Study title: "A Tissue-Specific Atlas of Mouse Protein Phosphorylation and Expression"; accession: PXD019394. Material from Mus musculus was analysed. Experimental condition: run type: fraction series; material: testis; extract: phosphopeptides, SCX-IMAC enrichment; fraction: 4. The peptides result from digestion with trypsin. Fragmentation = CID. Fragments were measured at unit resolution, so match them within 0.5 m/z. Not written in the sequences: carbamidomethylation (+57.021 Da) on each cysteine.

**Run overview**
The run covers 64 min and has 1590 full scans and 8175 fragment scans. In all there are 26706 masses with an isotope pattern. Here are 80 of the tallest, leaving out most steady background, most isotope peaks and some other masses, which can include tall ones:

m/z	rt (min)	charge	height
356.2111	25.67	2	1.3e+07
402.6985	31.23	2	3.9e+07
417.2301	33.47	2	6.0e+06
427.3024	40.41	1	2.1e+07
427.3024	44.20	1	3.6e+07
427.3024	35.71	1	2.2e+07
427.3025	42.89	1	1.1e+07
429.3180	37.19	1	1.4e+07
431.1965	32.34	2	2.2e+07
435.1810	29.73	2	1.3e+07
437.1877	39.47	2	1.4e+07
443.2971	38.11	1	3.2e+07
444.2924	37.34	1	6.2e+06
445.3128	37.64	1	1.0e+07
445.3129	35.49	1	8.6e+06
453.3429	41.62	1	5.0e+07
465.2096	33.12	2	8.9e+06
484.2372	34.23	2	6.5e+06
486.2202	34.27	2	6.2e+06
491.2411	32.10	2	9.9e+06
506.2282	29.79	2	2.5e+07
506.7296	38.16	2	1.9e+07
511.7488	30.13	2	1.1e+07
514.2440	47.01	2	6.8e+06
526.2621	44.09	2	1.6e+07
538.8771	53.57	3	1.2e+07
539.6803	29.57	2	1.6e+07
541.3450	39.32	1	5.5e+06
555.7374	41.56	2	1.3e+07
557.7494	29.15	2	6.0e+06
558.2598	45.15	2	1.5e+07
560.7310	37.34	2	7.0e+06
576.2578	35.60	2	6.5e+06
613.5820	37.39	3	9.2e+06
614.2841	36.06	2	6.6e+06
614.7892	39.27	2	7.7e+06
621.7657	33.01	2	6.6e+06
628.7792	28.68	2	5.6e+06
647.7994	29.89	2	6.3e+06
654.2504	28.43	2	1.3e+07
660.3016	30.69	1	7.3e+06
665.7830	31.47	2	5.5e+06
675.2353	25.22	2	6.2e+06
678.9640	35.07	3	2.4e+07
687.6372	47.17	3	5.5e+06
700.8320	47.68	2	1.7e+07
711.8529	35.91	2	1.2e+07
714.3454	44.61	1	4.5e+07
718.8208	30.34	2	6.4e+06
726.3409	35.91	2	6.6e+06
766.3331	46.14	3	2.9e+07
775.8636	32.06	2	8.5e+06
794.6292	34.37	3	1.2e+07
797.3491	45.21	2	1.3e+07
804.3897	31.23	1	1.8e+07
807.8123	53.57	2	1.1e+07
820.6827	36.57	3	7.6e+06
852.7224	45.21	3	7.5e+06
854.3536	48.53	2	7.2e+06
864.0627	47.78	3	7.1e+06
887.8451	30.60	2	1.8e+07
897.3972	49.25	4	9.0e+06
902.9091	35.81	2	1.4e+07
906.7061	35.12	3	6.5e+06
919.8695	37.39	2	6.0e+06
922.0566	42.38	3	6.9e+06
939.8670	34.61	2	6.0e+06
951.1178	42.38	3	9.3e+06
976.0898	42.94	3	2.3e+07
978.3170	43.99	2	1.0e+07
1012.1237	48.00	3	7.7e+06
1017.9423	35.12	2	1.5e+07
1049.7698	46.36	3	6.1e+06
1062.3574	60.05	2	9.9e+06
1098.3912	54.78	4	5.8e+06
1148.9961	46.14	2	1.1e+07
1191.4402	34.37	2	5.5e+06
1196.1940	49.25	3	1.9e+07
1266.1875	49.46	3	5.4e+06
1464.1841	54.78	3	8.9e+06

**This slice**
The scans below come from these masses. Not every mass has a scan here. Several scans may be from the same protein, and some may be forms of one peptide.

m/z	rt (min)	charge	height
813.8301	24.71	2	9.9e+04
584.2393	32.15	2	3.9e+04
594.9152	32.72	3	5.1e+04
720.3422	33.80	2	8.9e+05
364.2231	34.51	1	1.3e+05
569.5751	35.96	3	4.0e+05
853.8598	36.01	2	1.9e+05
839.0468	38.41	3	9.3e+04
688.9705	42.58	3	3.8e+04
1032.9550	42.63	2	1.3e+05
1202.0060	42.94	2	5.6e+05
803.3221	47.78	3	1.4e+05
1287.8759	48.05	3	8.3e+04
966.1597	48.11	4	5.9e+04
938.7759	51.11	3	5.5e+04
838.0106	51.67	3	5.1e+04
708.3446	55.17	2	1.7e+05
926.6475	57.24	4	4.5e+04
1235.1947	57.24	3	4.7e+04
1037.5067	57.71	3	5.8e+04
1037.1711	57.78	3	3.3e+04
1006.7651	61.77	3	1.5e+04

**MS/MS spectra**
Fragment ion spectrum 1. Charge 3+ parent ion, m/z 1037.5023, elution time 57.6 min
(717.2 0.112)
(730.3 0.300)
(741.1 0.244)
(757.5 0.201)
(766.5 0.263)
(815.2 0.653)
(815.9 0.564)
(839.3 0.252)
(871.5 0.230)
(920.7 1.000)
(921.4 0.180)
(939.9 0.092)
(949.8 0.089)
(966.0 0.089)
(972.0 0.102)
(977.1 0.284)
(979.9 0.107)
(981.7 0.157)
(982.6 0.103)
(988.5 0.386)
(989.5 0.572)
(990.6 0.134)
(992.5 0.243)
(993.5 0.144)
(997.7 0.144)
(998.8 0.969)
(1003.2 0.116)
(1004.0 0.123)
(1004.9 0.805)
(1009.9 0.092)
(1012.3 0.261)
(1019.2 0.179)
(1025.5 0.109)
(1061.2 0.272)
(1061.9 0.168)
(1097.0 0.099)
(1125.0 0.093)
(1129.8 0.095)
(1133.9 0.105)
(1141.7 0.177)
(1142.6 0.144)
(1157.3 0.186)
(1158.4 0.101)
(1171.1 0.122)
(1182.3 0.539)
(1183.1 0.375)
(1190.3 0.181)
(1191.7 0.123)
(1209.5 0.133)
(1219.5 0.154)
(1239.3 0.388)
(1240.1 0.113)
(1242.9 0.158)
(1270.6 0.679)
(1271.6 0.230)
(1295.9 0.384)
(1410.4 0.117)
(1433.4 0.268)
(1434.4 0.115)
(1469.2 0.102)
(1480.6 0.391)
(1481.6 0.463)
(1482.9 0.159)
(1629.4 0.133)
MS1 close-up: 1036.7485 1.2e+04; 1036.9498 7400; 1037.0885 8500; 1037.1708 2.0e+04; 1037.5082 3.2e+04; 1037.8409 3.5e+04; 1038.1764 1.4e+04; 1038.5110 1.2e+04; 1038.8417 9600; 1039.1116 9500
Suggested sequence: YQDLLISRPALPLPVGS[Phospho]PSS[Phospho]QPESLER picked at isotope +1 (prob. 0.50); else YQDLLISRPALPLPVGS[Phospho]PS[Phospho]SQPESLER picked at isotope +1 (prob. 0.25); else YQDLLISRPALPLPVGS[Phospho]PSSQPES[Phospho]LER picked at isotope +1 (prob. 0.10); else YQ[Deamidated]DLLISRPALPLPVGS[Phospho]PSS[Phospho]QPESLER (prob. 0.05)
Protein: 2-(3-amino-3-carboxypropyl)histidine synthase subunit 2 (Dph2, Q9CR25)
Assigned peaks for the first candidate:
(717.2 0.112) (?)
(730.3 0.300) (y6)
(741.1 0.244) (b13 2+)
(757.5 0.201) (?)
(766.5 0.263) (y14-H3PO4 2+ or y13 2+)
(815.2 0.653) (y14 2+)
(815.9 0.564) (?)
(839.3 0.252) (b15 2+)
(871.5 0.230) (y16-H3PO4 2+ or y15 2+)
(920.7 1.000) (y16 2+)
(921.4 0.180) (?)
(939.9 0.092) (?)
(949.8 0.089) (?)
(966.0 0.089) (?)
(972.0 0.102) (?)
(977.1 0.284) (y17 2+)
(979.9 0.107) (?)
(981.7 0.157) (?)
(982.6 0.103) (?)
(988.5 0.386) (?)
(989.5 0.572) (b8)
(990.6 0.134) (b8 iso1)
(992.5 0.243) (?)
(993.5 0.144) (?)
(997.7 0.144) (?)
(998.8 0.969) (?)
(1003.2 0.116) (?)
(1004.0 0.123) (?)
(1004.9 0.805) (precursor-H3PO4 3+)
(1009.9 0.092) (?)
(1012.3 0.261) (y18 2+ or y19-H3PO4 2+)
(1019.2 0.179) (?)
(1025.5 0.109) (?)
(1061.2 0.272) (y19 2+)
(1061.9 0.168) (?)
(1097.0 0.099) (?)
(1125.0 0.093) (?)
(1129.8 0.095) (?)
(1133.9 0.105) (?)
(1141.7 0.177) (b21-H3PO4 2+)
(1142.6 0.144) (?)
(1157.3 0.186) (b10)
(1158.4 0.101) (b10 iso1)
(1171.1 0.122) (?)
(1182.3 0.539) (y21 2+)
(1183.1 0.375) (?)
(1190.3 0.181) (?)
(1191.7 0.123) (?)
(1209.5 0.133) (y10)
(1219.5 0.154) (?)
(1239.3 0.388) (y22 2+ or b22 2+)
(1240.1 0.113) (?)
(1242.9 0.158) (?)
(1270.6 0.679) (b11)
(1271.6 0.230) (b11 iso1)
(1295.9 0.384) (y23 2+)
(1410.4 0.117) (?)
(1433.4 0.268) (y12)
(1434.4 0.115) (y12 iso1)
(1469.2 0.102) (?)
(1480.6 0.391) (b13)
(1481.6 0.463) (?)
(1482.9 0.159) (?)
(1629.4 0.133) (y14)

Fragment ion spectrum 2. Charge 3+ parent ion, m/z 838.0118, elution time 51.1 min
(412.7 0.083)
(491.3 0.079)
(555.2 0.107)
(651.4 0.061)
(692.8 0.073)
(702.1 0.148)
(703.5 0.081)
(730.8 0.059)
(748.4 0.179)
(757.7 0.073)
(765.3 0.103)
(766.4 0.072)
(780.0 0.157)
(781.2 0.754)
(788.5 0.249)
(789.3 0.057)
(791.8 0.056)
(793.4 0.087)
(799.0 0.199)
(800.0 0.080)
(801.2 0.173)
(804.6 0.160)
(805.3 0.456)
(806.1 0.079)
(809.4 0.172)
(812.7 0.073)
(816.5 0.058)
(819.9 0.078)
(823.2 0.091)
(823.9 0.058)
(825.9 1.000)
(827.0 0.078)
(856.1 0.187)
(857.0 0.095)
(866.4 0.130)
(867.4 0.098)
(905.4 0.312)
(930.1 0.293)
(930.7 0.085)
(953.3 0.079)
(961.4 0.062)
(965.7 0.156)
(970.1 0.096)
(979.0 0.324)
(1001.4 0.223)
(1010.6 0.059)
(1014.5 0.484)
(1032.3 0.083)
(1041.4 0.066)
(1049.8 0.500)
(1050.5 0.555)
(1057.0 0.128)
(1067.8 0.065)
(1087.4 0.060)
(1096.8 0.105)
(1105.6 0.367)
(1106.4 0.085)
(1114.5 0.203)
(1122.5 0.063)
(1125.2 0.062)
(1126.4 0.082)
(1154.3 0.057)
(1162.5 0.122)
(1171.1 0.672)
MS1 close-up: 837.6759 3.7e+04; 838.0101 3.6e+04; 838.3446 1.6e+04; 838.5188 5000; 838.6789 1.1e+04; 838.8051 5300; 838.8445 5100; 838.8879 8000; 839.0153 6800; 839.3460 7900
Suggested sequence: GILEAAFS[Phospho]EELT[Phospho]HSTNCTQDK picked at isotope +1 (prob. 0.75); else GILEAAFS[Phospho]EELTHS[Phospho]TNCTQDK picked at isotope +1 (prob. 0.15); else GILEAAFSEELT[Phospho]HS[Phospho]TNCTQDK picked at isotope +1 (prob. 0.05)
Positional isomers that this scan does not fully resolve.
Protein: C3a anaphylatoxin chemotactic receptor (C3ar1, O09047)
Assigned peaks for the first candidate:
(412.7 0.083) (?)
(491.3 0.079) (y4)
(555.2 0.107) (b6)
(651.4 0.061) (y5)
(692.8 0.073) (y11 2+)
(702.1 0.148) (?)
(703.5 0.081) (?)
(730.8 0.059) (b13-H3PO4 2+)
(748.4 0.179) (?)
(757.7 0.073) (?)
(765.3 0.103) (y6)
(766.4 0.072) (?)
(780.0 0.157) (b13 2+)
(781.2 0.754) (y19 3+)
(788.5 0.249) (?)
(789.3 0.057) (?)
(791.8 0.056) (?)
(793.4 0.087) (?)
(799.0 0.199) (?)
(800.0 0.080) (?)
(801.2 0.173) (?)
(804.6 0.160) (?)
(805.3 0.456) (precursor-H3PO4 3+)
(806.1 0.079) (?)
(809.4 0.172) (?)
(812.7 0.073) (?)
(816.5 0.058) (?)
(819.9 0.078) (?)
(823.2 0.091) (?)
(823.9 0.058) (?)
(825.9 1.000) (?)
(827.0 0.078) (?)
(856.1 0.187) (?)
(857.0 0.095) (?)
(866.4 0.130) (y7)
(867.4 0.098) (?)
(905.4 0.312) (y14 2+)
(930.1 0.293) (y15-H3PO4 2+)
(930.7 0.085) (?)
(953.3 0.079) (y8)
(961.4 0.062) (?)
(965.7 0.156) (y16-H3PO4 2+)
(970.1 0.096) (?)
(979.0 0.324) (y15 2+)
(1001.4 0.223) (?)
(1010.6 0.059) (?)
(1014.5 0.484) (y16 2+)
(1032.3 0.083) (?)
(1041.4 0.066) (?)
(1049.8 0.500) (y17 2+)
(1050.5 0.555) (?)
(1057.0 0.128) (?)
(1067.8 0.065) (?)
(1087.4 0.060) (?)
(1096.8 0.105) (?)
(1105.6 0.367) (?)
(1106.4 0.085) (?)
(1114.5 0.203) (y18 2+)
(1122.5 0.063) (?)
(1125.2 0.062) (?)
(1126.4 0.082) (?)
(1154.3 0.057) (?)
(1162.5 0.122) (?)
(1171.1 0.672) (y19 2+)

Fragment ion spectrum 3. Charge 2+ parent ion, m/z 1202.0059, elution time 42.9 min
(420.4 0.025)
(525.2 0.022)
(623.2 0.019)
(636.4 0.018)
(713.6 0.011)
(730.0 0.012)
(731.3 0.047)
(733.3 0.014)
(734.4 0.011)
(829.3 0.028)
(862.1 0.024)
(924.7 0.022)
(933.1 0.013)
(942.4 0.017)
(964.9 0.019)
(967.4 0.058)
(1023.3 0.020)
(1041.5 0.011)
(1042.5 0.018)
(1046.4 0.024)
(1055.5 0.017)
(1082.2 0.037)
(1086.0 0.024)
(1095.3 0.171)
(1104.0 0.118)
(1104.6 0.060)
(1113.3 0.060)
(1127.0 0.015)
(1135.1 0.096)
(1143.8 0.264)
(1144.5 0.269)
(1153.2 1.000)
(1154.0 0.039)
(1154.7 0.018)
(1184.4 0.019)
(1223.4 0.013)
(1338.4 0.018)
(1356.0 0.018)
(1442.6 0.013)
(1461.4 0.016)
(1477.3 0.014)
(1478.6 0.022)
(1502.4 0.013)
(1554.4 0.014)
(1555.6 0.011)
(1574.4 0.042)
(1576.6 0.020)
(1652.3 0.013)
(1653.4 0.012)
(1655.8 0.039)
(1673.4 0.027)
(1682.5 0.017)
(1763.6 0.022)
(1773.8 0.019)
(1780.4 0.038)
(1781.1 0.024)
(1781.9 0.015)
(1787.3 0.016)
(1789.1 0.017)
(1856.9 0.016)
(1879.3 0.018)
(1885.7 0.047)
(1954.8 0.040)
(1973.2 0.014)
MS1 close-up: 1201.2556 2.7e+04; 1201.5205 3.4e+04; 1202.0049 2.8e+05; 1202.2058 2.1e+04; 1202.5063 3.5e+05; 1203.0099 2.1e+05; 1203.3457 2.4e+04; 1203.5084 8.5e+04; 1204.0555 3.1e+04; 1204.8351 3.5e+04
Suggested sequence: unassigned

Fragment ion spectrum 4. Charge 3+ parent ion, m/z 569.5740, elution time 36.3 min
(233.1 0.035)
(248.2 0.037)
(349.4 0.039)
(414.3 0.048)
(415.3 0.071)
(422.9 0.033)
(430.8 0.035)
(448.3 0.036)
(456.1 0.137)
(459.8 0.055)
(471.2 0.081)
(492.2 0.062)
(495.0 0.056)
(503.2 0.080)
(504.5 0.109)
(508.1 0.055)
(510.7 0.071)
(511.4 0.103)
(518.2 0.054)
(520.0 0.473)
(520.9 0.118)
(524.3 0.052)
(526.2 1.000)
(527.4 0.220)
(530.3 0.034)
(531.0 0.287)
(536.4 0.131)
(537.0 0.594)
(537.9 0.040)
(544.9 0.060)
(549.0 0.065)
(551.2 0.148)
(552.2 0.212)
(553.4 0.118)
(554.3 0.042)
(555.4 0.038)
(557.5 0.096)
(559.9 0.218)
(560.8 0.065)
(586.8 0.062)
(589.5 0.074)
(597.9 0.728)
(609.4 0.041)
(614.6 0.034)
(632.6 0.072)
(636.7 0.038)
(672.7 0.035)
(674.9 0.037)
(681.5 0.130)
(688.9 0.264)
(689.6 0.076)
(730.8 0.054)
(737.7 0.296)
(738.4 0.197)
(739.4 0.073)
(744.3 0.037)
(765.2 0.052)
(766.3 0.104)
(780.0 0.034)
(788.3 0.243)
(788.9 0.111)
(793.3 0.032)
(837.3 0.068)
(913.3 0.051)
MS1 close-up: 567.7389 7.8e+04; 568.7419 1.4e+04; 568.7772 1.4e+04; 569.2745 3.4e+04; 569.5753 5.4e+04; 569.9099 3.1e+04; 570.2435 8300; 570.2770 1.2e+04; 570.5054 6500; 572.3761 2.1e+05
Suggested sequence: MTLS[Phospho]PPHS[Phospho]PQGAAPR (prob. 0.99)
Protein: Isoform 2 of Transcriptional-regulating factor 1 (Trerf1, Q8BXJ2-2)
Assigned peaks:
(233.1 0.035) (b2)
(248.2 0.037) (?)
(349.4 0.039) (?)
(414.3 0.048) (y4)
(415.3 0.071) (b4-H3PO4)
(422.9 0.033) (?)
(430.8 0.035) (?)
(448.3 0.036) (?)
(456.1 0.137) (?)
(459.8 0.055) (?)
(471.2 0.081) (y5)
(492.2 0.062) (?)
(495.0 0.056) (?)
(503.2 0.080) (?)
(504.5 0.109) (?)
(508.1 0.055) (?)
(510.7 0.071) (?)
(511.4 0.103) (?)
(518.2 0.054) (?)
(520.0 0.473) (y14-H2O 3+)
(520.9 0.118) (?)
(524.3 0.052) (?)
(526.2 1.000) (y14 3+)
(527.4 0.220) (?)
(530.3 0.034) (?)
(531.0 0.287) (?)
(536.4 0.131) (?)
(537.0 0.594) (precursor-H3PO4 3+)
(537.9 0.040) (?)
(544.9 0.060) (?)
(549.0 0.065) (?)
(551.2 0.148) (?)
(552.2 0.212) (?)
(553.4 0.118) (?)
(554.3 0.042) (?)
(555.4 0.038) (?)
(557.5 0.096) (?)
(559.9 0.218) (?)
(560.8 0.065) (?)
(586.8 0.062) (?)
(589.5 0.074) (?)
(597.9 0.728) (y11 2+)
(609.4 0.041) (b6-H3PO4)
(614.6 0.034) (?)
(632.6 0.072) (?)
(636.7 0.038) (?)
(672.7 0.035) (?)
(674.9 0.037) (?)
(681.5 0.130) (y12 2+)
(688.9 0.264) (y13-H3PO4 2+)
(689.6 0.076) (?)
(730.8 0.054) (?)
(737.7 0.296) (y13 2+)
(738.4 0.197) (?)
(739.4 0.073) (?)
(744.3 0.037) (?)
(765.2 0.052) (?)
(766.3 0.104) (?)
(780.0 0.034) (?)
(788.3 0.243) (y14 2+)
(788.9 0.111) (?)
(793.3 0.032) (?)
(837.3 0.068) (?)
(913.3 0.051) (b8-H3PO4)

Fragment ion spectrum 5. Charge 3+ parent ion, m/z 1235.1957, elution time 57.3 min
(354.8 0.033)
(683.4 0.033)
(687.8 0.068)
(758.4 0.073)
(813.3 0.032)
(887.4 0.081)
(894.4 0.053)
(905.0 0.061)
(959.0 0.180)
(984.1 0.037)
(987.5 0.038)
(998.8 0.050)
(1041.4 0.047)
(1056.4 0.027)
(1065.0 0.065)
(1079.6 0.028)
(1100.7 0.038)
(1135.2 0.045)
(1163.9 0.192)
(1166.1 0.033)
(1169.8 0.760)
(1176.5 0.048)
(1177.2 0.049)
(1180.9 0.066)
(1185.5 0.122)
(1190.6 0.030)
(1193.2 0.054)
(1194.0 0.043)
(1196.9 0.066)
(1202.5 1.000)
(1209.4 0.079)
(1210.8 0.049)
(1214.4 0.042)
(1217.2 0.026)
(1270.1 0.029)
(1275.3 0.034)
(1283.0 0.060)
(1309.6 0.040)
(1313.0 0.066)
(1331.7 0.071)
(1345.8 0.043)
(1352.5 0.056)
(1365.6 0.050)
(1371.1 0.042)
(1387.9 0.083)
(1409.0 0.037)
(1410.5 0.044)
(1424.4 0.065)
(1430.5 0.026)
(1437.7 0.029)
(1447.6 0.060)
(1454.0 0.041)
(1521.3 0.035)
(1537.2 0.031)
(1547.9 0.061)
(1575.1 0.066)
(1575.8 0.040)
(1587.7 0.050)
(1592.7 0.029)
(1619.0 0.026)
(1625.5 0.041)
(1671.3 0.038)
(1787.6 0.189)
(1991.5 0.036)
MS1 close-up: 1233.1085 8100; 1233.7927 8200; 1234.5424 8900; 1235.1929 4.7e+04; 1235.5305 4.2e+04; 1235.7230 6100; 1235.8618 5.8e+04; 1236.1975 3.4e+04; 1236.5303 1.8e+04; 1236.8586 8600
Suggested sequence: [Acetyl]-MEDVTLHIVERPYSGFPDAS[Phospho]S[Phospho]EGPEPTQGEAR (prob. 0.98)
Protein: Caveolae-associated protein 1 (Cavin1, O54724)
Assigned peaks:
(354.8 0.033) (?)
(683.4 0.033) (b11 2+)
(687.8 0.068) (?)
(758.4 0.073) (y7)
(813.3 0.032) (?)
(887.4 0.081) (y8)
(894.4 0.053) (y16 2+)
(905.0 0.061) (?)
(959.0 0.180) (b16 2+ or y17-H2O 2+)
(984.1 0.037) (?)
(987.5 0.038) (?)
(998.8 0.050) (?)
(1041.4 0.047) (y10)
(1056.4 0.027) (?)
(1065.0 0.065) (b18 2+)
(1079.6 0.028) (?)
(1100.7 0.038) (b19 2+)
(1135.2 0.045) (b20-H3PO4 2+)
(1163.9 0.192) (?)
(1166.1 0.033) (?)
(1169.8 0.760) (y21 2+)
(1176.5 0.048) (?)
(1177.2 0.049) (?)
(1180.9 0.066) (?)
(1185.5 0.122) (?)
(1190.6 0.030) (?)
(1193.2 0.054) (?)
(1194.0 0.043) (?)
(1196.9 0.066) (?)
(1202.5 1.000) (precursor-H3PO4 3+)
(1209.4 0.079) (b10)
(1210.8 0.049) (?)
(1214.4 0.042) (?)
(1217.2 0.026) (?)
(1270.1 0.029) (?)
(1275.3 0.034) (?)
(1283.0 0.060) (b22-H3PO4 2+)
(1309.6 0.040) (?)
(1313.0 0.066) (?)
(1331.7 0.071) (?)
(1345.8 0.043) (?)
(1352.5 0.056) (?)
(1365.6 0.050) (b11)
(1371.1 0.042) (?)
(1387.9 0.083) (?)
(1409.0 0.037) (b24 2+)
(1410.5 0.044) (?)
(1424.4 0.065) (b25-H3PO4 2+)
(1430.5 0.026) (?)
(1437.7 0.029) (?)
(1447.6 0.060) (?)
(1454.0 0.041) (?)
(1521.3 0.035) (?)
(1537.2 0.031) (?)
(1547.9 0.061) (?)
(1575.1 0.066) (?)
(1575.8 0.040) (?)
(1587.7 0.050) (b28-H3PO4 2+)
(1592.7 0.029) (y15-H3PO4)
(1619.0 0.026) (?)
(1625.5 0.041) (?)
(1671.3 0.038) (?)
(1787.6 0.189) (y16)
(1991.5 0.036) (y18)

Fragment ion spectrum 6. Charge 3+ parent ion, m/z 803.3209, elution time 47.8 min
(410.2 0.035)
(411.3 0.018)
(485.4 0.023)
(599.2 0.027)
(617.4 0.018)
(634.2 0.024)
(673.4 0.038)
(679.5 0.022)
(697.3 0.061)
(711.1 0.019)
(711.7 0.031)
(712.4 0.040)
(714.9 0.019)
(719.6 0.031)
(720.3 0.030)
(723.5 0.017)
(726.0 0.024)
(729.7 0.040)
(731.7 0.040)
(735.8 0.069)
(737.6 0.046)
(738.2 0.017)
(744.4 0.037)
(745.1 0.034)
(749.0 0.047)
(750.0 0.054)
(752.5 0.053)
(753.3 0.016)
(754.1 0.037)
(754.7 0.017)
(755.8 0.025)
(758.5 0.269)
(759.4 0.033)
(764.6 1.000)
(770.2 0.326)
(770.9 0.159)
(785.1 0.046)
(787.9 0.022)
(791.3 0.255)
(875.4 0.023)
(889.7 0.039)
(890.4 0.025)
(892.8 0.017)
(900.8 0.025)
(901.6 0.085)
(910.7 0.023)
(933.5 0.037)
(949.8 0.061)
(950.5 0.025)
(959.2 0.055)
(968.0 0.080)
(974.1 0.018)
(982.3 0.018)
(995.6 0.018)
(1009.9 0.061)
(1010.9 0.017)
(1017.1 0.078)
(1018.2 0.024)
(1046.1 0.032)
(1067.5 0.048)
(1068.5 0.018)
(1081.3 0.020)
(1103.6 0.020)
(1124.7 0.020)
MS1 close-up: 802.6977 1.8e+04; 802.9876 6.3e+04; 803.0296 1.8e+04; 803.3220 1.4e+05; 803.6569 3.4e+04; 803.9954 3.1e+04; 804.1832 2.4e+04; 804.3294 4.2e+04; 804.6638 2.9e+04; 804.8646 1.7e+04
Suggested sequence: DSATS[Phospho]SS[Phospho]DTETTEVHALWGPR picked at isotope +1 (prob. 0.20); else DSATS[Phospho]S[Phospho]SDTETTEVHALWGPR picked at isotope +1 (prob. 0.10); else DSATSS[Phospho]S[Phospho]DTETTEVHALWGPR picked at isotope +1 (prob. 0.05)
Positional isomers that this scan does not fully resolve.
Protein: Chloride channel protein 2 (Clcn2, Q9R0A1), if the peptide is right
Assigned peaks for the first candidate:
(410.2 0.035) (?)
(411.3 0.018) (?)
(485.4 0.023) (?)
(599.2 0.027) (?)
(617.4 0.018) (?)
(634.2 0.024) (?)
(673.4 0.038) (?)
(679.5 0.022) (?)
(697.3 0.061) (?)
(711.1 0.019) (?)
(711.7 0.031) (?)
(712.4 0.040) (?)
(714.9 0.019) (?)
(719.6 0.031) (?)
(720.3 0.030) (?)
(723.5 0.017) (?)
(726.0 0.024) (?)
(729.7 0.040) (?)
(731.7 0.040) (?)
(735.8 0.069) (?)
(737.6 0.046) (?)
(738.2 0.017) (?)
(744.4 0.037) (?)
(745.1 0.034) (?)
(749.0 0.047) (y13 2+)
(750.0 0.054) (?)
(752.5 0.053) (?)
(753.3 0.016) (?)
(754.1 0.037) (?)
(754.7 0.017) (?)
(755.8 0.025) (?)
(758.5 0.269) (?)
(759.4 0.033) (?)
(764.6 1.000) (y20 3+)
(770.2 0.326) (precursor-H3PO4 3+)
(770.9 0.159) (?)
(785.1 0.046) (?)
(787.9 0.022) (?)
(791.3 0.255) (?)
(875.4 0.023) (?)
(889.7 0.039) (?)
(890.4 0.025) (?)
(892.8 0.017) (?)
(900.8 0.025) (?)
(901.6 0.085) (?)
(910.7 0.023) (?)
(933.5 0.037) (y16 2+)
(949.8 0.061) (?)
(950.5 0.025) (?)
(959.2 0.055) (?)
(968.0 0.080) (y17-H3PO4 2+)
(974.1 0.018) (?)
(982.3 0.018) (?)
(995.6 0.018) (?)
(1009.9 0.061) (?)
(1010.9 0.017) (?)
(1017.1 0.078) (y17 2+)
(1018.2 0.024) (?)
(1046.1 0.032) (?)
(1067.5 0.048) (y18 2+)
(1068.5 0.018) (?)
(1081.3 0.020) (?)
(1103.6 0.020) (?)
(1124.7 0.020) (?)

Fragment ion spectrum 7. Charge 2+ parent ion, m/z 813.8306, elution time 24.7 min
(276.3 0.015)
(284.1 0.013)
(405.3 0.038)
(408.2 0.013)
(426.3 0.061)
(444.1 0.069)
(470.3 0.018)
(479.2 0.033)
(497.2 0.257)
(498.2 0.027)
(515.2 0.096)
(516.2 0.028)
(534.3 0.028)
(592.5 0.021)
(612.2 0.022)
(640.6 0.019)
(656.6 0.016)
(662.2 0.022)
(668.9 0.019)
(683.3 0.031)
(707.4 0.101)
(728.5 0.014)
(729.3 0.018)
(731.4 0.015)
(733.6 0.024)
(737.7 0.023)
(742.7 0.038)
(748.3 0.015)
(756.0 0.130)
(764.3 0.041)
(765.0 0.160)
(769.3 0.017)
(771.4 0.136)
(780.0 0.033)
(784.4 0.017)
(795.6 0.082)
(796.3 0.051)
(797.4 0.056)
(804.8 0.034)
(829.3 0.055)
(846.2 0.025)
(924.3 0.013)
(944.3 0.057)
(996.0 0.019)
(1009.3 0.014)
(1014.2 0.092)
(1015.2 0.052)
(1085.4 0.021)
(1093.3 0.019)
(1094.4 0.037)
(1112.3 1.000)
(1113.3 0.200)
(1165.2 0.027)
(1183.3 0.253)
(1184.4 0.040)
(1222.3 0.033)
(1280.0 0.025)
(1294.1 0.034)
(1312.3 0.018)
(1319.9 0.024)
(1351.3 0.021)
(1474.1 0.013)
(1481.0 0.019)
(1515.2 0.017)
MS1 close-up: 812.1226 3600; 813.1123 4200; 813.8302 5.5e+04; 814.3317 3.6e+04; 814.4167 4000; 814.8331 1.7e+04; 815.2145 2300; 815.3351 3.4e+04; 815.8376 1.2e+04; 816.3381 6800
Suggested sequence: AAATEAPADS[Phospho]GAEEEK (prob. 0.99)
Protein: Histone-lysine N-methyltransferase, H3 lysine-79 specific (Dot1l, H9LAN6)
Assigned peaks:
(276.3 0.015) (?)
(284.1 0.013) (?)
(405.3 0.038) (y3)
(408.2 0.013) (?)
(426.3 0.061) (b5-H2O)
(444.1 0.069) (b5)
(470.3 0.018) (?)
(479.2 0.033) (?)
(497.2 0.257) (b6-H2O)
(498.2 0.027) (b6-H2O iso1)
(515.2 0.096) (b6)
(516.2 0.028) (?)
(534.3 0.028) (y4)
(592.5 0.021) (?)
(612.2 0.022) (b7)
(640.6 0.019) (?)
(656.6 0.016) (?)
(662.2 0.022) (y6)
(668.9 0.019) (?)
(683.3 0.031) (b8)
(707.4 0.101) (y13 2+)
(728.5 0.014) (?)
(729.3 0.018) (?)
(731.4 0.015) (?)
(733.6 0.024) (?)
(737.7 0.023) (?)
(742.7 0.038) (y14 2+)
(748.3 0.015) (?)
(756.0 0.130) (?)
(764.3 0.041) (?)
(765.0 0.160) (precursor-H3PO4 2+)
(769.3 0.017) (?)
(771.4 0.136) (?)
(780.0 0.033) (?)
(784.4 0.017) (?)
(795.6 0.082) (?)
(796.3 0.051) (?)
(797.4 0.056) (?)
(804.8 0.034) (precursor-H2O 2+)
(829.3 0.055) (y7)
(846.2 0.025) (y8-H3PO4)
(924.3 0.013) (b11-H3PO4)
(944.3 0.057) (y8)
(996.0 0.019) (?)
(1009.3 0.014) (?)
(1014.2 0.092) (y10-H3PO4)
(1015.2 0.052) (?)
(1085.4 0.021) (y11-H3PO4)
(1093.3 0.019) (b12)
(1094.4 0.037) (y10-H2O)
(1112.3 1.000) (y10)
(1113.3 0.200) (y10 iso1)
(1165.2 0.027) (y11-H2O)
(1183.3 0.253) (y11)
(1184.4 0.040) (y11 iso1)
(1222.3 0.033) (b13)
(1280.0 0.025) (?)
(1294.1 0.034) (?)
(1312.3 0.018) (?)
(1319.9 0.024) (?)
(1351.3 0.021) (b14)
(1474.1 0.013) (?)
(1481.0 0.019) (?)
(1515.2 0.017) (?)

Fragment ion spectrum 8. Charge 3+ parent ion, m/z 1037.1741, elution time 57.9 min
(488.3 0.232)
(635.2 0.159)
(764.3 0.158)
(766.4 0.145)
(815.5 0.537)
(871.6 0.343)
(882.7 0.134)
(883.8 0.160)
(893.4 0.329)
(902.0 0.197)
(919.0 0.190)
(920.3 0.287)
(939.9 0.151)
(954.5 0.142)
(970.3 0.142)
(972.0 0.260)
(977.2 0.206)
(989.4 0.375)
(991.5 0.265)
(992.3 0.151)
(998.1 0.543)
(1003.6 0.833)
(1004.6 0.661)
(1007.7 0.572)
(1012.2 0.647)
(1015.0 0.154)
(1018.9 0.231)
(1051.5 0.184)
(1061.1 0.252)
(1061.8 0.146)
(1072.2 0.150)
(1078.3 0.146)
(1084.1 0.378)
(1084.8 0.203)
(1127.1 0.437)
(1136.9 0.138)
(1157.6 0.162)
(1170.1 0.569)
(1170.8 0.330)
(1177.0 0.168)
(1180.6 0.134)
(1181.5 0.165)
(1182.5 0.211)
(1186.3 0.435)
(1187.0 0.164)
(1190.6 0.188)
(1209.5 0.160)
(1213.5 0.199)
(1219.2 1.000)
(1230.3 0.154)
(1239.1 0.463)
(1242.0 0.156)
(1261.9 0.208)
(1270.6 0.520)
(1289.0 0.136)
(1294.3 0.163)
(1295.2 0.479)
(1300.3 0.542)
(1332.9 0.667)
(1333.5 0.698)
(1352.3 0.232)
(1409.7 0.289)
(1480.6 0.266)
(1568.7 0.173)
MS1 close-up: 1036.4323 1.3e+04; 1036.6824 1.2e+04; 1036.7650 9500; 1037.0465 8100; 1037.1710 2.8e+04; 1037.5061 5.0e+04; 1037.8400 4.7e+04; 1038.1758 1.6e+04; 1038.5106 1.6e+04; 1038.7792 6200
Suggested sequence: YQDLLISRPALPLPVGS[Phospho]PSS[Phospho]QPESLER (prob. 0.50); else YQDLLISRPALPLPVGS[Phospho]PS[Phospho]SQPESLER (prob. 0.25); else YQDLLISRPALPLPVGS[Phospho]PSSQPES[Phospho]LER (prob. 0.20)
Positional isomers that this scan does not fully resolve.
Protein: 2-(3-amino-3-carboxypropyl)histidine synthase subunit 2 (Dph2, Q9CR25)
Assigned peaks for the first candidate:
(488.3 0.232) (?)
(635.2 0.159) (?)
(764.3 0.158) (?)
(766.4 0.145) (?)
(815.5 0.537) (y14 2+)
(871.6 0.343) (y15 2+ or y16-H3PO4 2+)
(882.7 0.134) (?)
(883.8 0.160) (?)
(893.4 0.329) (?)
(902.0 0.197) (b17-H3PO4 2+ or y24 3+)
(919.0 0.190) (?)
(920.3 0.287) (y16 2+)
(939.9 0.151) (?)
(954.5 0.142) (?)
(970.3 0.142) (?)
(972.0 0.260) (?)
(977.2 0.206) (?)
(989.4 0.375) (b8)
(991.5 0.265) (?)
(992.3 0.151) (?)
(998.1 0.543) (?)
(1003.6 0.833) (?)
(1004.6 0.661) (?)
(1007.7 0.572) (?)
(1012.2 0.647) (y18 2+ or y19-H3PO4 2+)
(1015.0 0.154) (?)
(1018.9 0.231) (?)
(1051.5 0.184) (?)
(1061.1 0.252) (y19 2+)
(1061.8 0.146) (?)
(1072.2 0.150) (?)
(1078.3 0.146) (?)
(1084.1 0.378) (?)
(1084.8 0.203) (?)
(1127.1 0.437) (?)
(1136.9 0.138) (?)
(1157.6 0.162) (b10)
(1170.1 0.569) (?)
(1170.8 0.330) (?)
(1177.0 0.168) (?)
(1180.6 0.134) (?)
(1181.5 0.165) (b21-H2O 2+)
(1182.5 0.211) (y21 2+)
(1186.3 0.435) (?)
(1187.0 0.164) (?)
(1190.6 0.188) (?)
(1209.5 0.160) (y10)
(1213.5 0.199) (?)
(1219.2 1.000) (?)
(1230.3 0.154) (?)
(1239.1 0.463) (y22 2+ or b22 2+)
(1242.0 0.156) (?)
(1261.9 0.208) (?)
(1270.6 0.520) (b11)
(1289.0 0.136) (?)
(1294.3 0.163) (?)
(1295.2 0.479) (?)
(1300.3 0.542) (?)
(1332.9 0.667) (?)
(1333.5 0.698) (?)
(1352.3 0.232) (y24 2+)
(1409.7 0.289) (y25 2+)
(1480.6 0.266) (b13)
(1568.7 0.173) (?)

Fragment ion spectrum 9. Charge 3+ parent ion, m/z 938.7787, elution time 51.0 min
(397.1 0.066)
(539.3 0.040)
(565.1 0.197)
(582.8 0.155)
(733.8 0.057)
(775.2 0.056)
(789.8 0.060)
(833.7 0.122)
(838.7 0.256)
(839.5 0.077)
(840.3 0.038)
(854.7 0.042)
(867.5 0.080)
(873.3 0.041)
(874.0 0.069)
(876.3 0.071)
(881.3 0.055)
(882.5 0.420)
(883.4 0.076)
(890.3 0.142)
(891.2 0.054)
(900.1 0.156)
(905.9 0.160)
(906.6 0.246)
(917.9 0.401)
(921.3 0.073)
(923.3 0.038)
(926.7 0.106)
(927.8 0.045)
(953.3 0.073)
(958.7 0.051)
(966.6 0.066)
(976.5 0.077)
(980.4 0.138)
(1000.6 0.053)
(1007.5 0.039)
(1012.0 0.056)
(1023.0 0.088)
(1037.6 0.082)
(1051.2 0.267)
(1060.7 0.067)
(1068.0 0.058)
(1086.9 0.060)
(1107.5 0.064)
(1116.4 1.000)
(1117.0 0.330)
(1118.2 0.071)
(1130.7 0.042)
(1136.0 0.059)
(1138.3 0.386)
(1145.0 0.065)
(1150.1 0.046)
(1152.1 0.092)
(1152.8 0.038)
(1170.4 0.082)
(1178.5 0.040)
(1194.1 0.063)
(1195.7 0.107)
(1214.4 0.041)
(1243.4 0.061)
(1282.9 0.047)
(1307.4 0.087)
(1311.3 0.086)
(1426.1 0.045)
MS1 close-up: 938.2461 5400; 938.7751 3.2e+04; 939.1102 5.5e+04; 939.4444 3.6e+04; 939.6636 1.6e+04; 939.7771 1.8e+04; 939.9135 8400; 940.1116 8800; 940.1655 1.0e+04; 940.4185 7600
Suggested sequence: unknown

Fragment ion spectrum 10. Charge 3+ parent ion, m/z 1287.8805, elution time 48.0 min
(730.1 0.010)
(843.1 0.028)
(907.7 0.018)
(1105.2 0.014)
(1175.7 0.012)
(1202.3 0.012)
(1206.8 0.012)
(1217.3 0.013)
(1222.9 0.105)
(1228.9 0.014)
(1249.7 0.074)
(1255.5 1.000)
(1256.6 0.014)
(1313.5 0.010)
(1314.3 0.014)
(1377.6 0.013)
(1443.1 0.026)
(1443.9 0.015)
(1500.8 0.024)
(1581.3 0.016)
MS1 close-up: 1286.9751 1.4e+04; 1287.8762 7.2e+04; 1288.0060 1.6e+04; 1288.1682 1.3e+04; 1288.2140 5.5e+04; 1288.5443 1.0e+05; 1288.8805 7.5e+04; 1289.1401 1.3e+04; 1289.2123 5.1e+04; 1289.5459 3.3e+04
Suggested sequence: [Acetyl]-S[Phospho]QDT[Phospho]EVDMKDVELNELEPEKQPMNAADGAAAGEK (prob. 0.90)
Protein: Isoform 2 of Amino acid transporter heavy chain SLC3A2 (Slc3a2, P10852-2) (or a close relative)
Assigned peaks:
(730.1 0.010) (?)
(843.1 0.028) (y17 2+)
(907.7 0.018) (?)
(1105.2 0.014) (?)
(1175.7 0.012) (?)
(1202.3 0.012) (?)
(1206.8 0.012) (?)
(1217.3 0.013) (?)
(1222.9 0.105) (?)
(1228.9 0.014) (?)
(1249.7 0.074) (?)
(1255.5 1.000) (precursor-H3PO4 3+)
(1256.6 0.014) (?)
(1313.5 0.010) (?)
(1314.3 0.014) (?)
(1377.6 0.013) (?)
(1443.1 0.026) (y27 2+)
(1443.9 0.015) (?)
(1500.8 0.024) (y28 2+)
(1581.3 0.016) (?)

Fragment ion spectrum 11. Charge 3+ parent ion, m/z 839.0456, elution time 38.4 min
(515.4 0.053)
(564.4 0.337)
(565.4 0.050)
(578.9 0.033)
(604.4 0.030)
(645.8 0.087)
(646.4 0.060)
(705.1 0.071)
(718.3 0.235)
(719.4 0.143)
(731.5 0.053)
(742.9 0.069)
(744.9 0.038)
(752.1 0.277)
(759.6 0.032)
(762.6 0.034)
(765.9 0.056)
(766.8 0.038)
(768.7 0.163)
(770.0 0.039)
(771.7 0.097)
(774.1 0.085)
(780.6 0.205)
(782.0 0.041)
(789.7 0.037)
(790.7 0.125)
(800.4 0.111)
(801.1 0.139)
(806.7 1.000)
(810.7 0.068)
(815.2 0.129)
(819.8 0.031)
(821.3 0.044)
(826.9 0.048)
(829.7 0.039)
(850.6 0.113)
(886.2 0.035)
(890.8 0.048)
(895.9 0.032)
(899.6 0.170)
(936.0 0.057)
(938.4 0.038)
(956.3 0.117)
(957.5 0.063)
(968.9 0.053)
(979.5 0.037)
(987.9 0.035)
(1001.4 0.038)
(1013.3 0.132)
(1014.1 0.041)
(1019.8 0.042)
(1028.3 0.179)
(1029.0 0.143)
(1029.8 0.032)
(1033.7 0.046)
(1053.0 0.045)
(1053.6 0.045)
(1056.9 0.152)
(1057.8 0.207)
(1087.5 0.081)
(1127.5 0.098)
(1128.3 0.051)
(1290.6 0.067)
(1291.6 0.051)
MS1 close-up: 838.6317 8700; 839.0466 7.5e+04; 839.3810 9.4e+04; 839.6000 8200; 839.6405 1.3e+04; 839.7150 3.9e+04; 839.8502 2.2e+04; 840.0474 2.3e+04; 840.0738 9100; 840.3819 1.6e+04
Suggested sequence: DSSLGPGRGEGPPT[Phospho]PPSQPPLS[Phospho]PK (prob. 0.98)
Protein: Phosphatidylinositol 3,4,5-trisphosphate 5-phosphatase 1 (Inpp5d, Q9ES52)
Assigned peaks:
(515.4 0.053) (?)
(564.4 0.337) (y10 2+)
(565.4 0.050) (?)
(578.9 0.033) (?)
(604.4 0.030) (?)
(645.8 0.087) (b14-H3PO4 2+)
(646.4 0.060) (?)
(705.1 0.071) (?)
(718.3 0.235) (y6)
(719.4 0.143) (y6 iso1)
(731.5 0.053) (y14-H3PO4 2+)
(742.9 0.069) (?)
(744.9 0.038) (?)
(752.1 0.277) (y13 2+)
(759.6 0.032) (?)
(762.6 0.034) (?)
(765.9 0.056) (?)
(766.8 0.038) (?)
(768.7 0.163) (?)
(770.0 0.039) (?)
(771.7 0.097) (?)
(774.1 0.085) (?)
(780.6 0.205) (y14 2+)
(782.0 0.041) (?)
(789.7 0.037) (?)
(790.7 0.125) (?)
(800.4 0.111) (?)
(801.1 0.139) (?)
(806.7 1.000) (precursor-H3PO4 3+)
(810.7 0.068) (?)
(815.2 0.129) (?)
(819.8 0.031) (?)
(821.3 0.044) (?)
(826.9 0.048) (?)
(829.7 0.039) (?)
(850.6 0.113) (b18-H3PO4 2+)
(886.2 0.035) (?)
(890.8 0.048) (?)
(895.9 0.032) (?)
(899.6 0.170) (b18 2+)
(936.0 0.057) (?)
(938.4 0.038) (b10-H2O)
(956.3 0.117) (b10)
(957.5 0.063) (b10 iso1)
(968.9 0.053) (?)
(979.5 0.037) (y19-H3PO4 2+)
(987.9 0.035) (?)
(1001.4 0.038) (?)
(1013.3 0.132) (b11)
(1014.1 0.041) (?)
(1019.8 0.042) (?)
(1028.3 0.179) (y19 2+)
(1029.0 0.143) (?)
(1029.8 0.032) (?)
(1033.7 0.046) (?)
(1053.0 0.045) (b21 2+)
(1053.6 0.045) (?)
(1056.9 0.152) (y20 2+)
(1057.8 0.207) (?)
(1087.5 0.081) (b22-H3PO4 2+)
(1127.5 0.098) (y10)
(1128.3 0.051) (y10 iso1)
(1290.6 0.067) (?)
(1291.6 0.051) (?)

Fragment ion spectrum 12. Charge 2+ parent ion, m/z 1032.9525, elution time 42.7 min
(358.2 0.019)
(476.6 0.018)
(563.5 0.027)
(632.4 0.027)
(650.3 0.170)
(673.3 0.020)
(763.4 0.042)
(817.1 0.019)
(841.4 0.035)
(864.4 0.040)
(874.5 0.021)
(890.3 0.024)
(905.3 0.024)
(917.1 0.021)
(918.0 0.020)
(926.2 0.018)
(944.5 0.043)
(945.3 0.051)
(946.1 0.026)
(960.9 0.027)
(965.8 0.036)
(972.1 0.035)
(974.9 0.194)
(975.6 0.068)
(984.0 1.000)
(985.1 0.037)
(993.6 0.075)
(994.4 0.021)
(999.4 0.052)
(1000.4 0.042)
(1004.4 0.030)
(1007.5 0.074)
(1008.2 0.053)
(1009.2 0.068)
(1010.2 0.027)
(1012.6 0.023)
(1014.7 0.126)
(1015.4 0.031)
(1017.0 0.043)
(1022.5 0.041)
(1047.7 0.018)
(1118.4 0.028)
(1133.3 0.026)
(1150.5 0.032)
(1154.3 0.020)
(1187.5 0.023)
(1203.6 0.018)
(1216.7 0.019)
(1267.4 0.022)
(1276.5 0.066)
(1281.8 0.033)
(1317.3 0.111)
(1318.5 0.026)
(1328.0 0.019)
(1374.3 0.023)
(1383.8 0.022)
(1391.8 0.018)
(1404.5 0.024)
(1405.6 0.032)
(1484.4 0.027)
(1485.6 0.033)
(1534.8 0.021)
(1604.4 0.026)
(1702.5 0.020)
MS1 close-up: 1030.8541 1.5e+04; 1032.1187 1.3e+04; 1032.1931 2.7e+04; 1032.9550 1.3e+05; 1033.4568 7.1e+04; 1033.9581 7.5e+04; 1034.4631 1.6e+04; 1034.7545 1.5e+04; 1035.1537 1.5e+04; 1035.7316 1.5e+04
Suggested sequence: SPTFEEGS[Phospho]QGTTISSLSEK (prob. 0.90); else S[Phospho]PTFEEGSQGTTISSLSEK (prob. 0.05)
Positional isomers that this scan does not fully resolve.
Protein: Serine-protein kinase ATM (Atm, Q62388)
Assigned peaks for the first candidate:
(358.2 0.019) (?)
(476.6 0.018) (?)
(563.5 0.027) (?)
(632.4 0.027) (?)
(650.3 0.170) (y6)
(673.3 0.020) (b6-H2O)
(763.4 0.042) (y7)
(817.1 0.019) (?)
(841.4 0.035) (y16-H3PO4 2+)
(864.4 0.040) (y8)
(874.5 0.021) (?)
(890.3 0.024) (y16 2+)
(905.3 0.024) (?)
(917.1 0.021) (?)
(918.0 0.020) (?)
(926.2 0.018) (?)
(944.5 0.043) (?)
(945.3 0.051) (b9-H3PO4)
(946.1 0.026) (b9-H3PO4 iso1)
(960.9 0.027) (?)
(965.8 0.036) (?)
(972.1 0.035) (?)
(974.9 0.194) (?)
(975.6 0.068) (?)
(984.0 1.000) (precursor-H3PO4 2+)
(985.1 0.037) (?)
(993.6 0.075) (?)
(994.4 0.021) (?)
(999.4 0.052) (?)
(1000.4 0.042) (?)
(1004.4 0.030) (?)
(1007.5 0.074) (?)
(1008.2 0.053) (?)
(1009.2 0.068) (?)
(1010.2 0.027) (?)
(1012.6 0.023) (?)
(1014.7 0.126) (?)
(1015.4 0.031) (a9)
(1017.0 0.043) (?)
(1022.5 0.041) (y10)
(1047.7 0.018) (?)
(1118.4 0.028) (?)
(1133.3 0.026) (?)
(1150.5 0.032) (y11)
(1154.3 0.020) (?)
(1187.5 0.023) (?)
(1203.6 0.018) (?)
(1216.7 0.019) (?)
(1267.4 0.022) (?)
(1276.5 0.066) (?)
(1281.8 0.033) (?)
(1317.3 0.111) (?)
(1318.5 0.026) (?)
(1328.0 0.019) (?)
(1374.3 0.023) (?)
(1383.8 0.022) (?)
(1391.8 0.018) (?)
(1404.5 0.024) (b14-H3PO4)
(1405.6 0.032) (y14-H3PO4)
(1484.4 0.027) (?)
(1485.6 0.033) (?)
(1534.8 0.021) (y15-H3PO4)
(1604.4 0.026) (?)
(1702.5 0.020) (?)

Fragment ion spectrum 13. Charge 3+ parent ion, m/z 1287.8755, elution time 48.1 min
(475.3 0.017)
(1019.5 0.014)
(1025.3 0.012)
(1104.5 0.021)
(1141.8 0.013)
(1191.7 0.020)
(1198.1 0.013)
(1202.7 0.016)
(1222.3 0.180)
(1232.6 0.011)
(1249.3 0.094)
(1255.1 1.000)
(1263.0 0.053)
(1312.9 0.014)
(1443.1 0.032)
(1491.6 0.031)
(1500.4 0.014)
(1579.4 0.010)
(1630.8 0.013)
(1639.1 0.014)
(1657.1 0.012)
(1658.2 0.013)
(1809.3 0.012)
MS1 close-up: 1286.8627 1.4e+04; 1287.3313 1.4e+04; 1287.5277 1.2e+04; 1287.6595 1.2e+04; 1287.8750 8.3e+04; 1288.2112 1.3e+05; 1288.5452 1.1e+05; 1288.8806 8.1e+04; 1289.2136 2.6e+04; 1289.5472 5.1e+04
Suggested sequence: [Acetyl]-S[Phospho]QDT[Phospho]EVDMKDVELNELEPEKQPMNAADGAAAGEK (prob. 0.60)
Protein: Isoform 2 of Amino acid transporter heavy chain SLC3A2 (Slc3a2, P10852-2) (or a close relative), if the peptide is right
Assigned peaks:
(475.3 0.017) (y5)
(1019.5 0.014) (?)
(1025.3 0.012) (?)
(1104.5 0.021) (y31-H3PO4 3+)
(1141.8 0.013) (?)
(1191.7 0.020) (?)
(1198.1 0.013) (?)
(1202.7 0.016) (?)
(1222.3 0.180) (?)
(1232.6 0.011) (?)
(1249.3 0.094) (?)
(1255.1 1.000) (precursor-H3PO4 3+)
(1263.0 0.053) (?)
(1312.9 0.014) (?)
(1443.1 0.032) (y27 2+)
(1491.6 0.031) (y28-H2O 2+)
(1500.4 0.014) (?)
(1579.4 0.010) (?)
(1630.8 0.013) (?)
(1639.1 0.014) (?)
(1657.1 0.012) (?)
(1658.2 0.013) (?)
(1809.3 0.012) (?)

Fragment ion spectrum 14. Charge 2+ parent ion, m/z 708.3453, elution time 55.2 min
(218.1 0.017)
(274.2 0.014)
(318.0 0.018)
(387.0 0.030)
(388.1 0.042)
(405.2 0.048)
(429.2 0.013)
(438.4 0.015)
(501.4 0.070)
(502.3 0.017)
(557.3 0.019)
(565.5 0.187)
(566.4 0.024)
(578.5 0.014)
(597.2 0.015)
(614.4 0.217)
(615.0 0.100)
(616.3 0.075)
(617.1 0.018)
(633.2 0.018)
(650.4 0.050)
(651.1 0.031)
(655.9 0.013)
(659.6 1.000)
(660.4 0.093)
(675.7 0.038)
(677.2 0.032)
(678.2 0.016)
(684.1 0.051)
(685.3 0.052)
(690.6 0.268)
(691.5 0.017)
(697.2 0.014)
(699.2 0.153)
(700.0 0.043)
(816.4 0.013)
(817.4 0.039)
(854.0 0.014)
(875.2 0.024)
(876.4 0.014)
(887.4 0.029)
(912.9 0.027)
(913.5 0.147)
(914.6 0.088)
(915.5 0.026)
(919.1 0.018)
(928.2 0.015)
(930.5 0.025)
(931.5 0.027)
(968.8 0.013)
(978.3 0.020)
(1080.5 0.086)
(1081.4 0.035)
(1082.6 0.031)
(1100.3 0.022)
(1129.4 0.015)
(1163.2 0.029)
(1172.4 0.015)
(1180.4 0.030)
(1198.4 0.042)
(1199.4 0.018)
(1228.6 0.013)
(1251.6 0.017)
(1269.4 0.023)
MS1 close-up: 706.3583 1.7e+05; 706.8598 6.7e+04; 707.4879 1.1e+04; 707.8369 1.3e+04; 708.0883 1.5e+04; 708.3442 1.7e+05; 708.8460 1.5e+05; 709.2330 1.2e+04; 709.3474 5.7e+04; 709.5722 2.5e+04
Suggested sequence: STFS[Phospho]PISDLGLAK (prob. 0.98)
Protein: Histone-lysine N-methyltransferase, H3 lysine-79 specific (Dot1l, H9LAN6)
Assigned peaks:
(218.1 0.017) (?)
(274.2 0.014) (?)
(318.0 0.018) (?)
(387.0 0.030) (?)
(388.1 0.042) (y4)
(405.2 0.048) (b4-H3PO4)
(429.2 0.013) (?)
(438.4 0.015) (?)
(501.4 0.070) (y5)
(502.3 0.017) (?)
(557.3 0.019) (?)
(565.5 0.187) (y11-H3PO4 2+)
(566.4 0.024) (?)
(578.5 0.014) (?)
(597.2 0.015) (?)
(614.4 0.217) (y11 2+)
(615.0 0.100) (?)
(616.3 0.075) (?)
(617.1 0.018) (?)
(633.2 0.018) (?)
(650.4 0.050) (?)
(651.1 0.031) (?)
(655.9 0.013) (?)
(659.6 1.000) (precursor-H3PO4 2+)
(660.4 0.093) (?)
(675.7 0.038) (?)
(677.2 0.032) (?)
(678.2 0.016) (?)
(684.1 0.051) (?)
(685.3 0.052) (?)
(690.6 0.268) (?)
(691.5 0.017) (?)
(697.2 0.014) (?)
(699.2 0.153) (precursor-H2O 2+)
(700.0 0.043) (?)
(816.4 0.013) (?)
(817.4 0.039) (b8-H3PO4)
(854.0 0.014) (?)
(875.2 0.024) (?)
(876.4 0.014) (?)
(887.4 0.029) (a8)
(912.9 0.027) (?)
(913.5 0.147) (y9)
(914.6 0.088) (y9 iso1)
(915.5 0.026) (?)
(919.1 0.018) (?)
(928.2 0.015) (?)
(930.5 0.025) (b9-H3PO4)
(931.5 0.027) (?)
(968.8 0.013) (?)
(978.3 0.020) (?)
(1080.5 0.086) (y10)
(1081.4 0.035) (y10 iso1)
(1082.6 0.031) (?)
(1100.3 0.022) (b11-H3PO4)
(1129.4 0.015) (?)
(1163.2 0.029) (?)
(1172.4 0.015) (?)
(1180.4 0.030) (b11-H2O)
(1198.4 0.042) (b11)
(1199.4 0.018) (b11 iso1)
(1228.6 0.013) (?)
(1251.6 0.017) (?)
(1269.4 0.023) (b12)

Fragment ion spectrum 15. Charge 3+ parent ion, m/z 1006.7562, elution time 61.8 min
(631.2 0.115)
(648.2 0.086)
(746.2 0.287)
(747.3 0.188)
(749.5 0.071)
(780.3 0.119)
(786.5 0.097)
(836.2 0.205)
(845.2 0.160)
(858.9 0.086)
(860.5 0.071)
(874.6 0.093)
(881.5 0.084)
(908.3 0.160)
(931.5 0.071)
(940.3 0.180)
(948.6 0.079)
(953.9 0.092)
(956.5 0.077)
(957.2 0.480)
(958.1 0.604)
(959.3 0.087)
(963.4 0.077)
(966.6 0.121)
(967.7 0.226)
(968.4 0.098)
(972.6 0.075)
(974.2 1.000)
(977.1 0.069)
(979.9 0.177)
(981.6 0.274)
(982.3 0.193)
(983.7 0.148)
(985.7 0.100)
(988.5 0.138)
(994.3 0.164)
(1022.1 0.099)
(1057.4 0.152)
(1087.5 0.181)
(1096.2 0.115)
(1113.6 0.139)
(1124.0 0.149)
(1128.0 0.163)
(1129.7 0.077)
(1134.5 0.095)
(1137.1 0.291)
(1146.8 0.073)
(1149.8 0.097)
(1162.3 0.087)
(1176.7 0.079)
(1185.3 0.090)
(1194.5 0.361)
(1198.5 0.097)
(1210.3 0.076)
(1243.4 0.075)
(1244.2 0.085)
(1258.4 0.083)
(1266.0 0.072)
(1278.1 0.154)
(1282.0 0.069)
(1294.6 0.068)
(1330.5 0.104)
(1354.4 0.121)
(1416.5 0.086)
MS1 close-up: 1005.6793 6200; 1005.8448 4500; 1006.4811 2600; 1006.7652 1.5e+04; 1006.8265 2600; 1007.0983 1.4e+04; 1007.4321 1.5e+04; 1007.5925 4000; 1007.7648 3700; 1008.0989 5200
Suggested sequence: GSS[Phospho]PDVHTLLEITEESDAVLVDKSDS[Phospho]D (prob. 0.45); else GSS[Phospho]PDVHTLLEITEESDAVLVDKS[Phospho]DSD (prob. 0.30); else GS[Phospho]SPDVHTLLEITEESDAVLVDKSDS[Phospho]D (prob. 0.10); else GS[Phospho]SPDVHTLLEITEESDAVLVDKS[Phospho]DSD (prob. 0.05)
Positional isomers that this scan does not fully resolve.
Protein: Caveolae-associated protein 1 (Cavin1, O54724)
Assigned peaks for the first candidate:
(631.2 0.115) (y5)
(648.2 0.086) (y6-H3PO4)
(746.2 0.287) (y6)
(747.3 0.188) (?)
(749.5 0.071) (?)
(780.3 0.119) (b14 2+)
(786.5 0.097) (?)
(836.2 0.205) (?)
(845.2 0.160) (?)
(858.9 0.086) (?)
(860.5 0.071) (?)
(874.6 0.093) (?)
(881.5 0.084) (?)
(908.3 0.160) (?)
(931.5 0.071) (?)
(940.3 0.180) (y8-H2O)
(948.6 0.079) (?)
(953.9 0.092) (?)
(956.5 0.077) (?)
(957.2 0.480) (?)
(958.1 0.604) (y8)
(959.3 0.087) (?)
(963.4 0.077) (?)
(966.6 0.121) (y17 2+)
(967.7 0.226) (?)
(968.4 0.098) (?)
(972.6 0.075) (?)
(974.2 1.000) (precursor-H3PO4 3+)
(977.1 0.069) (?)
(979.9 0.177) (?)
(981.6 0.274) (b18 2+)
(982.3 0.193) (?)
(983.7 0.148) (?)
(985.7 0.100) (?)
(988.5 0.138) (?)
(994.3 0.164) (?)
(1022.1 0.099) (b19-H2O 2+)
(1057.4 0.152) (y9)
(1087.5 0.181) (b20 2+ or b10)
(1096.2 0.115) (?)
(1113.6 0.139) (?)
(1124.0 0.149) (?)
(1128.0 0.163) (?)
(1129.7 0.077) (?)
(1134.5 0.095) (?)
(1137.1 0.291) (b21 2+)
(1146.8 0.073) (?)
(1149.8 0.097) (?)
(1162.3 0.087) (?)
(1176.7 0.079) (?)
(1185.3 0.090) (?)
(1194.5 0.361) (b22 2+)
(1198.5 0.097) (y21 2+ or b11-H2O)
(1210.3 0.076) (?)
(1243.4 0.075) (y11)
(1244.2 0.085) (?)
(1258.4 0.083) (?)
(1266.0 0.072) (?)
(1278.1 0.154) (?)
(1282.0 0.069) (?)
(1294.6 0.068) (?)
(1330.5 0.104) (y12)
(1354.4 0.121) (y24 2+)
(1416.5 0.086) (?)

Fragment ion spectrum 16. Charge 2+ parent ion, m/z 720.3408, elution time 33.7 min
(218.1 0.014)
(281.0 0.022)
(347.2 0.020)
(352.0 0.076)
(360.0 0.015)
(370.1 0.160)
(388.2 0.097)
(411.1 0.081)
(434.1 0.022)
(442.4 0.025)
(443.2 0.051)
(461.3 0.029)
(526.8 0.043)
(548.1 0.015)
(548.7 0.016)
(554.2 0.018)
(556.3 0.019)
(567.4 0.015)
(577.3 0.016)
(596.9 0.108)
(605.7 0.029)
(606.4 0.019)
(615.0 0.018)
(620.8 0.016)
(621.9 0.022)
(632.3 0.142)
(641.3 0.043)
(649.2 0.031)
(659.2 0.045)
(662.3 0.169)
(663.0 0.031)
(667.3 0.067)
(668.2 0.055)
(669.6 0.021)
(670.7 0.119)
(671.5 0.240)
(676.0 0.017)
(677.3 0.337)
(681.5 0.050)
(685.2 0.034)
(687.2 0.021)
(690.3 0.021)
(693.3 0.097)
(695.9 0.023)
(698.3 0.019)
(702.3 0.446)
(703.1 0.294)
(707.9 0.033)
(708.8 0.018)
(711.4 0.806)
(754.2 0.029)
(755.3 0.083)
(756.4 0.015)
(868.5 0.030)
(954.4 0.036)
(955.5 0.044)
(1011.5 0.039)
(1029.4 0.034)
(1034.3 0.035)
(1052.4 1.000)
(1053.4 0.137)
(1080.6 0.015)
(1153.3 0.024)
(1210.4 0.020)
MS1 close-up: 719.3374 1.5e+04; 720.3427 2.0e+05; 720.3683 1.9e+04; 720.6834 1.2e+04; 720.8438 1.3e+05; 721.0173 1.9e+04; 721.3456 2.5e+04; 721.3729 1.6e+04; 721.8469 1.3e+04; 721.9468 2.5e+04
Suggested sequence: ASAGTPSLSTGVS[Phospho]PK (prob. 0.99)
Protein: Histone-lysine N-methyltransferase, H3 lysine-79 specific (Dot1l, H9LAN6)
Assigned peaks:
(218.1 0.014) (?)
(281.0 0.022) (?)
(347.2 0.020) (?)
(352.0 0.076) (?)
(360.0 0.015) (?)
(370.1 0.160) (b5-H2O)
(388.2 0.097) (b5)
(411.1 0.081) (y3)
(434.1 0.022) (?)
(442.4 0.025) (?)
(443.2 0.051) (?)
(461.3 0.029) (?)
(526.8 0.043) (y10 2+)
(548.1 0.015) (?)
(548.7 0.016) (?)
(554.2 0.018) (b7-H2O)
(556.3 0.019) (?)
(567.4 0.015) (?)
(577.3 0.016) (?)
(596.9 0.108) (y12-H2O 2+)
(605.7 0.029) (y12 2+)
(606.4 0.019) (?)
(615.0 0.018) (?)
(620.8 0.016) (?)
(621.9 0.022) (?)
(632.3 0.142) (y13-H2O 2+)
(641.3 0.043) (y13 2+)
(649.2 0.031) (?)
(659.2 0.045) (?)
(662.3 0.169) (?)
(663.0 0.031) (?)
(667.3 0.067) (b8-H2O)
(668.2 0.055) (?)
(669.6 0.021) (?)
(670.7 0.119) (?)
(671.5 0.240) (precursor-H3PO4 2+)
(676.0 0.017) (?)
(677.3 0.337) (?)
(681.5 0.050) (?)
(685.2 0.034) (b8)
(687.2 0.021) (?)
(690.3 0.021) (?)
(693.3 0.097) (?)
(695.9 0.023) (?)
(698.3 0.019) (?)
(702.3 0.446) (?)
(703.1 0.294) (?)
(707.9 0.033) (?)
(708.8 0.018) (?)
(711.4 0.806) (precursor-H2O 2+)
(754.2 0.029) (?)
(755.3 0.083) (y7)
(756.4 0.015) (y7 iso1)
(868.5 0.030) (y8)
(954.4 0.036) (y10-H3PO4)
(955.5 0.044) (y9)
(1011.5 0.039) (b12-H2O)
(1029.4 0.034) (b12)
(1034.3 0.035) (?)
(1052.4 1.000) (y10)
(1053.4 0.137) (y10 iso1)
(1080.6 0.015) (?)
(1153.3 0.024) (?)
(1210.4 0.020) (?)

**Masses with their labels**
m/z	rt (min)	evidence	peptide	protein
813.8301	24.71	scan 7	AAATEAPADS[Phospho]GAEEEK	Dot1l
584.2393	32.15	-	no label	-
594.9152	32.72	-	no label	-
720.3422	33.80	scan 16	ASAGTPSLSTGVS[Phospho]PK	Dot1l
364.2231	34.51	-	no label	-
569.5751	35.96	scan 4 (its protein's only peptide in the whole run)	MTLS[Phospho]PPHS[Phospho]PQGAAPR	Trerf1 (rests on one peptide)
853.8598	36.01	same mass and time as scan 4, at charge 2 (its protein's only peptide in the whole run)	MTLS[Phospho]PPHS[Phospho]PQGAAPR	Trerf1 (rests on one peptide)
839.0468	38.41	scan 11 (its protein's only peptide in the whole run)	DSSLGPGRGEGPPT[Phospho]PPSQPPLS[Phospho]PK	Inpp5d (rests on one peptide)
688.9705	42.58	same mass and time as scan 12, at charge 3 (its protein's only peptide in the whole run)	SPTFEEGS[Phospho]QGTTISSLSEK (site uncertain)	Atm (rests on one peptide)
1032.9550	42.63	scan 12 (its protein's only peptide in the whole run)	SPTFEEGS[Phospho]QGTTISSLSEK (site uncertain)	Atm (rests on one peptide)
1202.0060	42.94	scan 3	no label	-
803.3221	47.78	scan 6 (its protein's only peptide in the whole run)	DSATS[Phospho]SS[Phospho]DTETTEVHALWGPR picked at isotope +1 (only a guess)	Clcn2, if the peptide is right (rests on one peptide)
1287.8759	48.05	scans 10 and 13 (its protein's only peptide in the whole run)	[Acetyl]-S[Phospho]QDT[Phospho]EVDMKDVELNELEPEKQPMNAADGAAAGEK	Slc3a2 (or a close relative) (rests on one peptide)
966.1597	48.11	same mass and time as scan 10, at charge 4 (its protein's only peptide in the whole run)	[Acetyl]-S[Phospho]QDT[Phospho]EVDMKDVELNELEPEKQPMNAADGAAAGEK	Slc3a2 (or a close relative) (rests on one peptide)
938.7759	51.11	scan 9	no label	-
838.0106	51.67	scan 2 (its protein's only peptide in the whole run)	GILEAAFS[Phospho]EELT[Phospho]HSTNCTQDK picked at isotope +1 (site uncertain)	C3ar1 (rests on one peptide)
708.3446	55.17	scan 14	STFS[Phospho]PISDLGLAK	Dot1l
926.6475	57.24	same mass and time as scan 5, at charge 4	[Acetyl]-MEDVTLHIVERPYSGFPDAS[Phospho]S[Phospho]EGPEPTQGEAR	Cavin1
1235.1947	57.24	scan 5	[Acetyl]-MEDVTLHIVERPYSGFPDAS[Phospho]S[Phospho]EGPEPTQGEAR	Cavin1
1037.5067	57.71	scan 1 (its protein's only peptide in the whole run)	YQDLLISRPALPLPVGS[Phospho]PSS[Phospho]QPESLER picked at isotope +1 (modification uncertain)	Dph2 (rests on one peptide)
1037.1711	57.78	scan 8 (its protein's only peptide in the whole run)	YQDLLISRPALPLPVGS[Phospho]PSS[Phospho]QPESLER (site uncertain)	Dph2 (rests on one peptide)
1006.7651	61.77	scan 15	GSS[Phospho]PDVHTLLEITEESDAVLVDKSDS[Phospho]D (site uncertain)	Cavin1

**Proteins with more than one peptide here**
- Scans 5 and 15: 2 peptides of Caveolae-associated protein 1 (Cavin1, O54724). These scans cover residues 1-32 and 366-392 of its 392 residues.
- Scans 7, 14 and 16: 3 peptides of Histone-lysine N-methyltransferase, H3 lysine-79 specific (Dot1l, H9LAN6). These scans cover residues 364-379, 1093-1107 and 1244-1256 of its 1736 residues.